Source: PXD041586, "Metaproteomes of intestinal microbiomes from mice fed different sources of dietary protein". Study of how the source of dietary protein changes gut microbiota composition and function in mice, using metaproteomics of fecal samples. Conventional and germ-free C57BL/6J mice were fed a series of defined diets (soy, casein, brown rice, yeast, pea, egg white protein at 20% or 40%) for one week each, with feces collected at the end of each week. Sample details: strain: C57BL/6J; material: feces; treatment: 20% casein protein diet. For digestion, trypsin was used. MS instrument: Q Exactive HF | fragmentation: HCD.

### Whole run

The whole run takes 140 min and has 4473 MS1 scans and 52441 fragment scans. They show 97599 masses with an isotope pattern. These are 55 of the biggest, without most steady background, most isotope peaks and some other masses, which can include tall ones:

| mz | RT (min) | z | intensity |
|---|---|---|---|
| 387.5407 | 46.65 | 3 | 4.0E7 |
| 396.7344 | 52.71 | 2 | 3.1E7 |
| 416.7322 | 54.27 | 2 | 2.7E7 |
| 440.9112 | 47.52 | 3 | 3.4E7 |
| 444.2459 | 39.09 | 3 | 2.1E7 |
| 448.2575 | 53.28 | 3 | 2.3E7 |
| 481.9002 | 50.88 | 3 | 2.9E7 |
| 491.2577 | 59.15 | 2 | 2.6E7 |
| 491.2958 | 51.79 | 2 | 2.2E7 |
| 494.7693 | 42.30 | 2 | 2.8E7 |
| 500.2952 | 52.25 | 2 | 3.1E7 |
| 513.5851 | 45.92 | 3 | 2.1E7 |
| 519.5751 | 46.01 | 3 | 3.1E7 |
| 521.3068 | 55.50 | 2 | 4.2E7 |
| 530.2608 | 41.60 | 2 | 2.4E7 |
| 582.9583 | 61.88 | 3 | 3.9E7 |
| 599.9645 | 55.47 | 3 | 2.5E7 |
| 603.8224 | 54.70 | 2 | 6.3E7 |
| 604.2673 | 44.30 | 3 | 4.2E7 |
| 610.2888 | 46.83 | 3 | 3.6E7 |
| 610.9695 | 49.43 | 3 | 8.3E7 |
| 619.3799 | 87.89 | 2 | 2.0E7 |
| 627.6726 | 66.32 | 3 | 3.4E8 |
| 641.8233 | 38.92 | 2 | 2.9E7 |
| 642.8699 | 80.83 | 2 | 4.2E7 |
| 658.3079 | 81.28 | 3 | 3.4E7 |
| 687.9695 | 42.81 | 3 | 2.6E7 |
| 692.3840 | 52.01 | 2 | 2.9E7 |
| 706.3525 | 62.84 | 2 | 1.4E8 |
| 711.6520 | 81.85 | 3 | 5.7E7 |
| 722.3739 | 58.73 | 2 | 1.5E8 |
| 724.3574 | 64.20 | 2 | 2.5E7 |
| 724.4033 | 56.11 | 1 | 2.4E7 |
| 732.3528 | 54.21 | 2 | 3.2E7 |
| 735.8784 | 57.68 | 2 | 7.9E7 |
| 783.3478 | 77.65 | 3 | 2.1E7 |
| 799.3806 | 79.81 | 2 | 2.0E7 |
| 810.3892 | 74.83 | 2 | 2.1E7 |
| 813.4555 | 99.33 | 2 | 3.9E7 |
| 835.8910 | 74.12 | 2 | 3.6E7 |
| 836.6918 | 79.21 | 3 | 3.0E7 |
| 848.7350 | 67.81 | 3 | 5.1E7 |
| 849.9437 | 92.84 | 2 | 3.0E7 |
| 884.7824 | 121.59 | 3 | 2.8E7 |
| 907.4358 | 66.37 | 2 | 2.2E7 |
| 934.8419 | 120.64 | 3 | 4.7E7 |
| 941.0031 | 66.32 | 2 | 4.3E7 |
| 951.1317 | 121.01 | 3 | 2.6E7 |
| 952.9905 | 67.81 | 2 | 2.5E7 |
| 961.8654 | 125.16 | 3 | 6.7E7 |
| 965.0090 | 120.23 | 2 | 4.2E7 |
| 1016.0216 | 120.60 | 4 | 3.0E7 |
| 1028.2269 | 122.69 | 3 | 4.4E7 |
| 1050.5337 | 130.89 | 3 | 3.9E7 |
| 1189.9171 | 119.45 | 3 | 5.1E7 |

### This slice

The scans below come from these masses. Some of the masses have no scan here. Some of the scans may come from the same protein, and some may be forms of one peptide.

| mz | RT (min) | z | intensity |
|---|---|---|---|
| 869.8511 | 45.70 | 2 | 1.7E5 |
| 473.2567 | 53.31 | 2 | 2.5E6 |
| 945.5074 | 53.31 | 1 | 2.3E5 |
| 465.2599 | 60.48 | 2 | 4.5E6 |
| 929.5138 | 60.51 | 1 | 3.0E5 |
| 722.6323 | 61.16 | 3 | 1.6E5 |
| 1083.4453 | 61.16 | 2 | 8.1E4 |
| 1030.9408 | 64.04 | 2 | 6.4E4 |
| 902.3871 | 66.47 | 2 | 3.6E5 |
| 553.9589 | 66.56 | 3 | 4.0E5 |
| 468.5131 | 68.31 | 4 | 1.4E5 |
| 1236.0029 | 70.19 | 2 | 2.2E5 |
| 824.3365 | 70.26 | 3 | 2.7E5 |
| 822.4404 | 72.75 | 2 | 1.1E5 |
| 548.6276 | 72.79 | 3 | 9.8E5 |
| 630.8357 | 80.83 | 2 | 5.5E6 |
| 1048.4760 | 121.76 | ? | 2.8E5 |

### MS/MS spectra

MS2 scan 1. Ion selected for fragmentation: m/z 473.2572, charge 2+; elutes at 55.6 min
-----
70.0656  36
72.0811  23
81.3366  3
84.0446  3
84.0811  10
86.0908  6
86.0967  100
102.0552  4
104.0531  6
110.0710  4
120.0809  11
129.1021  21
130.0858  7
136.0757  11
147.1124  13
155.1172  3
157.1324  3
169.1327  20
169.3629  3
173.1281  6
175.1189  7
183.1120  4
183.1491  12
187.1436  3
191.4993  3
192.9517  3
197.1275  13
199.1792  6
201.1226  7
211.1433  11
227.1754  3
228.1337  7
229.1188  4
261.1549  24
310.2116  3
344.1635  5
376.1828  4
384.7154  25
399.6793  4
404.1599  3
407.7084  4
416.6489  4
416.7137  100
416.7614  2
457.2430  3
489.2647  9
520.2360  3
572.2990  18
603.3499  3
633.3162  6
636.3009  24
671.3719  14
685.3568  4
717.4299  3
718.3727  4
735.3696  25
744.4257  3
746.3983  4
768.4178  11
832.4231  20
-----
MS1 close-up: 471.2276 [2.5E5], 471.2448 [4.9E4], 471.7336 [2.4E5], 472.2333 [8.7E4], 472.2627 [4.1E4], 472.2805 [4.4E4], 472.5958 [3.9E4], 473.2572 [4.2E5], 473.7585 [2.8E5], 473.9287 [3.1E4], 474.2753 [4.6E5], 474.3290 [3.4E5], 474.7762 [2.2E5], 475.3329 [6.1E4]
Interpreted peaks:
147.1124  y1
261.1549  y3
376.1828  y4
489.2647  y5
636.3009  y6
735.3696  y7
832.4231  y8
416.7137  y8^2
211.1433  b2
310.2116  b3
457.2430  b4
685.3568  b6
129.1021  y1-H2O
130.0858  y1-NH3
572.2990  y6-CH4SO
671.3719  y7-CH4SO
768.4178  y8-CH4SO
384.7154  y8-CH4SO^2
407.7084  y8-H2O^2
183.1491  a2
169.1327  int(PV-CO)
197.1275  int(PV)
201.1226  int(LD-CO)
229.1188  int(LD)
344.1635  int(PVM[+15.9949])
70.0656  P immonium
72.0811  V immonium
84.0811  K-NH3 immonium
86.0967  L/I immonium
104.0531  M immonium
Assignment: LPVM[+15.9949]LDGGK (0.99)
Protein: Mucin-2 (Fcgbp, E9Q9C6, Mus musculus)

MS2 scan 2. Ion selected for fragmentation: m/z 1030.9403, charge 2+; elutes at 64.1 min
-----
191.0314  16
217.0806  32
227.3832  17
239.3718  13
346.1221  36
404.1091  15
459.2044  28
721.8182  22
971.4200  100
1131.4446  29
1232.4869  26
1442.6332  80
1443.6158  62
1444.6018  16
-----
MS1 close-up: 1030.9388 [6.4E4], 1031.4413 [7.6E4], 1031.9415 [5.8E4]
Interpreted peaks:
971.4200  y8
1131.4446  y9
1232.4869  y10
1442.6332  y12
721.8182  y12^2
217.0806  b2
346.1221  b3
459.2044  b4
Assignment: SEELC[+57.0215]PLTC[+57.0215]PPNSHYEQ (0.90)
Protein: Mucin-2 (Fcgbp, E9Q9C6, Mus musculus)

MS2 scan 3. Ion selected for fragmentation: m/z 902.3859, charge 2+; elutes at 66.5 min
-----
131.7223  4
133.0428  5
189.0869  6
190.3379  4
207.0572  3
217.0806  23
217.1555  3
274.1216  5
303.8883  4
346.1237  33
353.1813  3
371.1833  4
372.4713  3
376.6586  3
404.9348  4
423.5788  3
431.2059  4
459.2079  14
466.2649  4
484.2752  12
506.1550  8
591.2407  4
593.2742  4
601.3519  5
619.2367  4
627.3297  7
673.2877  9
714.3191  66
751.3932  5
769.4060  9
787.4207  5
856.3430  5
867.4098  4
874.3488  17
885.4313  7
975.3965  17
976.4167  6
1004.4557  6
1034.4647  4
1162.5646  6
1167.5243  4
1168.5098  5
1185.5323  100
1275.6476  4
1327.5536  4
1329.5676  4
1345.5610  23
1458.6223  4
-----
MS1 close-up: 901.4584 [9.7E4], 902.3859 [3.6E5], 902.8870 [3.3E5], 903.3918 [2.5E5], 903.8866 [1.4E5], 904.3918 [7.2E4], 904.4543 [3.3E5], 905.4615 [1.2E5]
Against scan 2, this peptide measures about 257.11 Da lighter. Recurring here: scan 2's b2, b3 and b4. Moved by the same mass, divided by the ion's charge: that scan's y8 to 714.3191 (y6 here), y9 to 874.3488 (y7 here), y10 to 975.3965 (y8 here), y12 to 1185.5323 (y10 here), y12^2 to 593.2742 (y10^2 here).
Interpreted peaks:
714.3191  y6
874.3488  y7
975.3965  y8
1185.5323  y10
593.2742  y10^2
1345.5610  y11
673.2877  y11^2
217.0806  b2
346.1237  b3
459.2079  b4
619.2367  b5
856.3430  y7-H2O
1167.5243  y10-H2O
1168.5098  y10-NH3
1327.5536  y11-H2O
189.0869  a2
591.2407  a5
274.1216  int(LC[+57.0215])
133.0428  C(cam) immonium
Assignment: SEELC[+57.0215]PLTC[+57.0215]PPNSHY (0.99)
Protein: Mucin-2 (Fcgbp, E9Q9C6, Mus musculus)

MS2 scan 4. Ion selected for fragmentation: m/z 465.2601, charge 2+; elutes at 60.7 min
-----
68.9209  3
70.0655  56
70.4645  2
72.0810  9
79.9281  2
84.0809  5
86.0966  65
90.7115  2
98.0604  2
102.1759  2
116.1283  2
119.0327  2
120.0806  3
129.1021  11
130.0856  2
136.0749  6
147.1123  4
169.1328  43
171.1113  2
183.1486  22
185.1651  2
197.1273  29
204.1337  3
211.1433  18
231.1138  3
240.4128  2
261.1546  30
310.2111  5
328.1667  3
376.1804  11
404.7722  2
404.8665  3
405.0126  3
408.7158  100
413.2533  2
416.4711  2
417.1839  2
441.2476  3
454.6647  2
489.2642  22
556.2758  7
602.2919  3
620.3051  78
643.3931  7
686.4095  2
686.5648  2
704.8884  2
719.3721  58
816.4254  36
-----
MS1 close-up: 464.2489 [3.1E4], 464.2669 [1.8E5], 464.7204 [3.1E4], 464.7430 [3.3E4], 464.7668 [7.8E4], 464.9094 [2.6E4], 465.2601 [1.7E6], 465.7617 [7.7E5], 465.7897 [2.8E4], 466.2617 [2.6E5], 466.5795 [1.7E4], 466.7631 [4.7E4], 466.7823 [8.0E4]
Compared with scan 1, the neutral mass is about 15.99 Da lighter. The peaks in common include scan 1's b2, b3, y1, y3, y4 and y5. Moved by the same mass, divided by the ion's charge: scan 1's b4 to 441.2476, y6 to 620.3051, y7 to 719.3721, y8 to 816.4254, y8^2 to 408.7158.
Interpreted peaks:
147.1123  y1
204.1337  y2
261.1546  y3
376.1804  y4
489.2642  y5
620.3051  y6
719.3721  y7
816.4254  y8
408.7158  y8^2
211.1433  b2
310.2111  b3
441.2476  b4
129.1021  y1-H2O
130.0856  y1-NH3
602.2919  y6-H2O
183.1486  a2
413.2533  a4
169.1328  int(PV-CO)
197.1273  int(PV)
231.1138  int(VM)
328.1667  int(PVM)
556.2758  int(PVMLD)
70.0655  P immonium
72.0810  V immonium
84.0809  K-NH3 immonium
86.0966  L/I immonium
Assignment: LPVMLDGGK (0.99)
Protein: Mucin-2 (Fcgbp, E9Q9C6, Mus musculus)

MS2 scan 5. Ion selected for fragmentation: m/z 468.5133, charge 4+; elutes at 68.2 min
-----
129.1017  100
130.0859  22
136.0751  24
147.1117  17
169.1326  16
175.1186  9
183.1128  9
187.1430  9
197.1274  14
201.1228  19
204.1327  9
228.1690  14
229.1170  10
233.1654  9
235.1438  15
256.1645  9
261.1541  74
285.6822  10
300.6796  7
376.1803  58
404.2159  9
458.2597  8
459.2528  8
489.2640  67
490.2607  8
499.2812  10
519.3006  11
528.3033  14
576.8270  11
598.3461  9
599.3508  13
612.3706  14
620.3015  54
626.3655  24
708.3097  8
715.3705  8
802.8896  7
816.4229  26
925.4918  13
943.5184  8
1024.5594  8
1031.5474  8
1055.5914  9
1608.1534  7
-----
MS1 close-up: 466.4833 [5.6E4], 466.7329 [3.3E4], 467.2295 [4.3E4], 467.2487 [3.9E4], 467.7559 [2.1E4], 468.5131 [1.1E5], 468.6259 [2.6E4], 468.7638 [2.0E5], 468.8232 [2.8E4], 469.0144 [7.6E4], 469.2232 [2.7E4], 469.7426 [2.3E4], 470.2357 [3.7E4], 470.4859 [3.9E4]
Against scan 4, the neutral mass is about 941.52 Da heavier. Shared peaks include that scan's y1, y2, y3, y4, y5, y6 and y8.
Interpreted peaks:
147.1117  y1
204.1327  y2
261.1541  y3
376.1803  y4
489.2640  y5
620.3015  y6
816.4229  y8
228.1690  b2
499.2812  b5
598.3461  b6
1055.5914  b10
528.3033  b10^2
576.8270  b11^2
626.3655  b12^2
129.1017  y1-H2O
130.0859  y1-NH3
925.4918  b9-NH3
519.3006  b10-H2O^2
169.1326  int(PV-CO)
197.1274  int(PV)
201.1228  int(LD-CO)
229.1170  int(LD)
458.2597  int(DTKL)
Assignment: VKVN[+0.9840]GVDTKLPVMLDGGK (0.95)
Protein: Mucin-2 (Fcgbp, E9Q9C6, Mus musculus)

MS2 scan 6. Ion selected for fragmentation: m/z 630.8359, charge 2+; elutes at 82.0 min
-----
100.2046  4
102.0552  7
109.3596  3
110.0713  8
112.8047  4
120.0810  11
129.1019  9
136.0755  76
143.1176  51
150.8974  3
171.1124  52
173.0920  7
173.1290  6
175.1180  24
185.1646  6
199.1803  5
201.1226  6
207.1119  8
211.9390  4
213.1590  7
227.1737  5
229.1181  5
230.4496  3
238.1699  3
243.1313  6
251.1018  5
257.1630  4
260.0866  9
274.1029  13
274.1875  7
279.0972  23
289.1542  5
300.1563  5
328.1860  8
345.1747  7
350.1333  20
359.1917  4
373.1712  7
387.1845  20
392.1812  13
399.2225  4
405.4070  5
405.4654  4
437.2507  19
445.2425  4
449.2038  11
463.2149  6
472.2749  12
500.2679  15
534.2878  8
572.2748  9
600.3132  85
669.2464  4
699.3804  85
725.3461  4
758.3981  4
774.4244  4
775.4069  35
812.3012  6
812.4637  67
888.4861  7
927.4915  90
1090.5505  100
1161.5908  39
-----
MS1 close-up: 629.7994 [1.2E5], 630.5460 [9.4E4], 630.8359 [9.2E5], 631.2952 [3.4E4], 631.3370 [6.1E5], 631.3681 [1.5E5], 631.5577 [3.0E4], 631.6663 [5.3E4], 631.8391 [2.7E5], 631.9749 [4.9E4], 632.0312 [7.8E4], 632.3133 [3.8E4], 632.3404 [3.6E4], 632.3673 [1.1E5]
Interpreted peaks:
175.1180  y1
274.1875  y2
437.2507  y3
600.3132  y4
699.3804  y5
812.4637  y6
927.4915  y7
1090.5505  y8
1161.5908  y9
171.1124  b2
449.2038  b4
257.1630  y2-NH3
143.1176  a2
185.1646  int(LV-CO)
201.1226  int(DL-CO)
213.1590  int(LV)
229.1181  int(DL)
251.1018  int(YD-CO)
279.0972  int(YD)
328.1860  int(DLV)
350.1333  int(AYD)
392.1812  int(YDL)
463.2149  int(AYDL)
136.0755  Y immonium
Assignment: VAYDLVYYVR (0.99)
Protein: Mucin-2 (Fcgbp, E9Q9C6, Mus musculus)

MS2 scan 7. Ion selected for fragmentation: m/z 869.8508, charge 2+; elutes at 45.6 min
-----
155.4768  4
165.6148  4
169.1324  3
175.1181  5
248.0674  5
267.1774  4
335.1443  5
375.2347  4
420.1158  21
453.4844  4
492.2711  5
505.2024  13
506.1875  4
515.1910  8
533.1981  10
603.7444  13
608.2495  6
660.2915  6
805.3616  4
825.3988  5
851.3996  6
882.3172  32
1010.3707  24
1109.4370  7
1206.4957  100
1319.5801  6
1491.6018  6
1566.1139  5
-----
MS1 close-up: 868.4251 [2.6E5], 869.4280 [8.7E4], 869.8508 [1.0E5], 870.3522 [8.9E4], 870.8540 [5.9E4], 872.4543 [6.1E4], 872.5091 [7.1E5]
Interpreted peaks:
175.1181  y1
335.1443  y2
608.2495  y5
882.3172  y8
1010.3707  y9
1109.4370  y10
1206.4957  y11
603.7444  y11^2
1319.5801  y12
660.2915  y12^2
1491.6018  y14
248.0674  b2
420.1158  b4
533.1981  b5
515.1910  b5-H2O
505.2024  a5
Assignment: SC[+57.0215]GDLPVQGGC[+57.0215]GSEC[+57.0215]R (0.99)
Protein: Mucin-2 (Fcgbp, E9Q9C6, Mus musculus)

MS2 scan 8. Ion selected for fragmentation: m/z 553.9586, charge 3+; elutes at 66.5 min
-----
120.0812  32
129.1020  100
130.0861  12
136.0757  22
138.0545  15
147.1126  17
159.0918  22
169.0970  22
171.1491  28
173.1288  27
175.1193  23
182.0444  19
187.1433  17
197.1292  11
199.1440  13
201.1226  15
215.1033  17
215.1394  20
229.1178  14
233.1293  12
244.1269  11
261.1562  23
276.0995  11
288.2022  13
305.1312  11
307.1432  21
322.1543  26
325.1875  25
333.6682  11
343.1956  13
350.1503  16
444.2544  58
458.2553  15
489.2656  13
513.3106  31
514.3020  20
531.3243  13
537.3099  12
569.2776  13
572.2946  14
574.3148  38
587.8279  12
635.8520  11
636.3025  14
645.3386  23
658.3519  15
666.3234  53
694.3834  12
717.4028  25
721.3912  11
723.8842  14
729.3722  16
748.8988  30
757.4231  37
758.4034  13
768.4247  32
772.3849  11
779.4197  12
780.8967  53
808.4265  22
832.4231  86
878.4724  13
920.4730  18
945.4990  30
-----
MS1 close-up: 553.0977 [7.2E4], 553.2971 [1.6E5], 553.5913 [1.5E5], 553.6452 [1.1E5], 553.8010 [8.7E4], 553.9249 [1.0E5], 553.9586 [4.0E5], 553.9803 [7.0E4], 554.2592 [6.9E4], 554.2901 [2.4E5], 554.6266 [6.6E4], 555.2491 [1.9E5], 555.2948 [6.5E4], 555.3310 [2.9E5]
Relative to scan 5, this peptide measures about 211.17 Da lighter. The peaks in common include scan 5's y1, y3 and y5.
Interpreted peaks:
147.1126  y1
261.1562  y3
489.2656  y5
636.3025  y6
832.4231  y8
945.4990  y9
537.3099  y10^2
587.8279  y11^2
645.3386  y12^2
780.8967  y15^2
215.1033  b2
129.1020  y1-H2O
130.0861  y1-NH3
768.4247  y8-CH4SO
748.8988  y15-CH4SO^2
772.3849  y15-NH3^2
244.1269  a3
Assignment: VN[+0.9840]GVDTKLPVM[+15.9949]LDGGK (0.98)
Protein: Mucin-2 (Fcgbp, E9Q9C6, Mus musculus)

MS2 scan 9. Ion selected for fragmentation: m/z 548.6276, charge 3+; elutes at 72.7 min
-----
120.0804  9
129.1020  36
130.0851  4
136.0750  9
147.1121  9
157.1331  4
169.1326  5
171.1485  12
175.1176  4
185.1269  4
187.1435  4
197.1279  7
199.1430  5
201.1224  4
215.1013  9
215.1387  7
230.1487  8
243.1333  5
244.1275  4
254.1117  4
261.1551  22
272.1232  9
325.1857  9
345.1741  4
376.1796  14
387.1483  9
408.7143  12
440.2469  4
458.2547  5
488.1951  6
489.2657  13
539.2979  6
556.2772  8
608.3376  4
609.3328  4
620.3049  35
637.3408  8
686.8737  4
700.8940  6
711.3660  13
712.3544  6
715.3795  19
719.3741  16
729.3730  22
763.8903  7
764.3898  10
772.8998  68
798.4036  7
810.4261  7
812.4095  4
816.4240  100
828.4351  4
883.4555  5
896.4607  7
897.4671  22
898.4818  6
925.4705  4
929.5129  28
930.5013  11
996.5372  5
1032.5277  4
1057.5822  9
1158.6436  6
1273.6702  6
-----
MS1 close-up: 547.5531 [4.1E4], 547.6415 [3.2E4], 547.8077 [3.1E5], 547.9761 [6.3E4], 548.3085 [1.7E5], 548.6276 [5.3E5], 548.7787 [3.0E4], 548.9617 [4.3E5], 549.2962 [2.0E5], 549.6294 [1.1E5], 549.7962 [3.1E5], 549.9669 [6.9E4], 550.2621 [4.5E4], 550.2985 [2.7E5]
Against scan 8, the neutral mass is about 15.99 Da lighter. Recurring here: that scan's b2, y1, y3 and y5. Shifted by that mass, divided by the ion's charge: scan 8's y6 to 620.3049, y8 to 816.4240, y9 to 929.5129, y12^2 to 637.3408, y15^2 to 772.8998.
Interpreted peaks:
147.1121  y1
261.1551  y3
376.1796  y4
489.2657  y5
620.3049  y6
719.3741  y7
816.4240  y8
408.7143  y8^2
929.5129  y9
1158.6436  y11
1273.6702  y12
637.3408  y12^2
686.8737  y13^2
458.2547  y13^3
715.3795  y14^2
772.8998  y15^2
215.1013  b2
272.1232  b3
828.4351  b8
129.1020  y1-H2O
130.0851  y1-NH3
798.4036  y8-H2O
763.8903  y15-H2O^2
764.3898  y15-NH3^2
254.1117  b3-H2O
810.4261  b8-H2O
712.3544  b14-NH3^2
244.1275  a3
169.1326  int(PV-CO)
197.1279  int(PV)
230.1487  int(TK)
345.1741  int(DTK)
387.1483  int(N[+0.9840]GVD)
556.2772  int(PVMLD)
Assignment: VN[+0.9840]GVDTKLPVMLDGGK (0.99)
Protein: Mucin-2 (Fcgbp, E9Q9C6, Mus musculus)

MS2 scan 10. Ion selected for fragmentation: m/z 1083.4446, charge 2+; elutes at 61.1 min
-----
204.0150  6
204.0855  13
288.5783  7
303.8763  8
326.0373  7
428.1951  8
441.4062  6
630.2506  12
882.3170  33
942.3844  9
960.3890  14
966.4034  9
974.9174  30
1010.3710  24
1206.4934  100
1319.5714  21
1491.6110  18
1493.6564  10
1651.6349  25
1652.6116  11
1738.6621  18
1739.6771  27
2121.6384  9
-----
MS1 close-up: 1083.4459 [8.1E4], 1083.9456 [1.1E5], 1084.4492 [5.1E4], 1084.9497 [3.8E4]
Relative to scan 7, the neutral mass is about 427.19 Da heavier. Shared peaks include that scan's y8, y9, y11, y12 and y14. Shifted by that mass: scan 7's b5 to 960.3890 (b9 here).
Interpreted peaks:
882.3170  y8
1010.3710  y9
1206.4934  y11
1319.5714  y12
1491.6110  y14
1651.6349  y15
1738.6621  y16
974.9174  y18^2
428.1951  b4
960.3890  b9
966.4034  y18-NH3^2
942.3844  b9-H2O
630.2506  int(PLSC[+57.0215]GD)
1739.6771  y16 M+1
Assignment: GC[+57.0215]PLSC[+57.0215]GDLPVQGGC[+57.0215]GSEC[+57.0215]R (0.90)
Protein: Mucin-2 (Fcgbp, E9Q9C6, Mus musculus)

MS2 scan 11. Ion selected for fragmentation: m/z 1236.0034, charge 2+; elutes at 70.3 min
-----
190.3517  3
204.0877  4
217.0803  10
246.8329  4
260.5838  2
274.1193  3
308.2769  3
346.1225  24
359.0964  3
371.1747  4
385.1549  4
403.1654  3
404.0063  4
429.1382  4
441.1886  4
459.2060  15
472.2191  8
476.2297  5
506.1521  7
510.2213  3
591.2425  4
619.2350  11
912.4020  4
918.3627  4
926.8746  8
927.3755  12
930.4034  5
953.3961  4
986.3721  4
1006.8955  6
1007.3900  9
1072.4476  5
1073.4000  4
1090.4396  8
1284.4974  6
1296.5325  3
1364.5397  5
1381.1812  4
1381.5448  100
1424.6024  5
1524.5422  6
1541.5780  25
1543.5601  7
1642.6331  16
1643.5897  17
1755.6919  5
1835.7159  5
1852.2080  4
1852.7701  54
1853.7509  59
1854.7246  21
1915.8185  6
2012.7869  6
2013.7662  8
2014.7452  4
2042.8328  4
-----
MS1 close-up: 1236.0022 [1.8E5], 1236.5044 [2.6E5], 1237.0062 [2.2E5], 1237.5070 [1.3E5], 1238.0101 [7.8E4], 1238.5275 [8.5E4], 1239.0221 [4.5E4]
Relative to scan 2, this peptide measures about 410.13 Da heavier. The peaks in common include scan 2's b2, b3 and b4. Moved by the same mass, divided by the ion's charge: scan 2's y8 to 1381.5448 (y11 here), y9 to 1541.5780 (y12 here), y10 to 1642.6331 (y13 here), y12 to 1852.7701 (y15 here), y12^2 to 926.8746 (y15^2 here).
Interpreted peaks:
429.1382  y3
986.3721  y7
1073.4000  y8
1284.4974  y10
1381.5448  y11
1541.5780  y12
1642.6331  y13
1755.6919  y14
1852.7701  y15
926.8746  y15^2
2012.7869  y16
1006.8955  y16^2
217.0803  b2
346.1225  b3
459.2060  b4
619.2350  b5
930.4034  b8
1090.4396  b9
2042.8328  b17
1364.5397  y11-NH3
1524.5422  y12-NH3
1835.7159  y15-NH3
918.3627  y15-NH3^2
441.1886  b4-H2O
912.4020  b8-H2O
1072.4476  b9-H2O
591.2425  a5
274.1193  int(LC[+57.0215])
371.1747  int(LC[+57.0215]P)
385.1549  int(ELC[+57.0215]-H2O)
403.1654  int(ELC[+57.0215])
472.2191  int(C[+57.0215]PLT)
927.3755  y15^2 M+1
1007.3900  y16^2 M+1
Assignment: SEELC[+57.0215]PLTC[+57.0215]PPNSHYEQC[+57.0215]SY (0.99)
Protein: Mucin-2 (Fcgbp, E9Q9C6, Mus musculus)

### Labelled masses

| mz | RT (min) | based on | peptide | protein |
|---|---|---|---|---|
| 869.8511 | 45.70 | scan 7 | SC[+57.0215]GDLPVQGGC[+57.0215]GSEC[+57.0215]R | Fcgbp |
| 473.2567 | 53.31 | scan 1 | LPVM[+15.9949]LDGGK | Fcgbp |
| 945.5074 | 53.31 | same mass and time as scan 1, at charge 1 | LPVM[+15.9949]LDGGK | Fcgbp |
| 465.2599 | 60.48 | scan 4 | LPVMLDGGK | Fcgbp |
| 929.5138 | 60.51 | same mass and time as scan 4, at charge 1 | LPVMLDGGK | Fcgbp |
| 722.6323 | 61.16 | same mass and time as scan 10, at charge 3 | GC[+57.0215]PLSC[+57.0215]GDLPVQGGC[+57.0215]GSEC[+57.0215]R | Fcgbp |
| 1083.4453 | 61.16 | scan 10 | GC[+57.0215]PLSC[+57.0215]GDLPVQGGC[+57.0215]GSEC[+57.0215]R | Fcgbp |
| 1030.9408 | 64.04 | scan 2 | SEELC[+57.0215]PLTC[+57.0215]PPNSHYEQ | Fcgbp |
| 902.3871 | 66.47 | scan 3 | SEELC[+57.0215]PLTC[+57.0215]PPNSHY | Fcgbp |
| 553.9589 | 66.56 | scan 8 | VN[+0.9840]GVDTKLPVM[+15.9949]LDGGK | Fcgbp |
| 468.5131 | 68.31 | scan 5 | VKVN[+0.9840]GVDTKLPVMLDGGK | Fcgbp |
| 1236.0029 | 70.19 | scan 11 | SEELC[+57.0215]PLTC[+57.0215]PPNSHYEQC[+57.0215]SY | Fcgbp |
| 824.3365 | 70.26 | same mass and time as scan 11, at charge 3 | SEELC[+57.0215]PLTC[+57.0215]PPNSHYEQC[+57.0215]SY | Fcgbp |
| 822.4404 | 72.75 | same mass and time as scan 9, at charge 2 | VN[+0.9840]GVDTKLPVMLDGGK | Fcgbp |
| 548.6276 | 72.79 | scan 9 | VN[+0.9840]GVDTKLPVMLDGGK | Fcgbp |
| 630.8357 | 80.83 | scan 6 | VAYDLVYYVR | Fcgbp |
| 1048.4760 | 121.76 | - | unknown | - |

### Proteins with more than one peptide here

- Scans 1, 2, 3, 4, 5, 6, 7, 8, 9, 10 and 11: 9 peptides of Mucin-2 (Fcgbp, E9Q9C6, Mus musculus). These scans cover residues 712-751, 913-930 and 950-959 of its 2583 residues.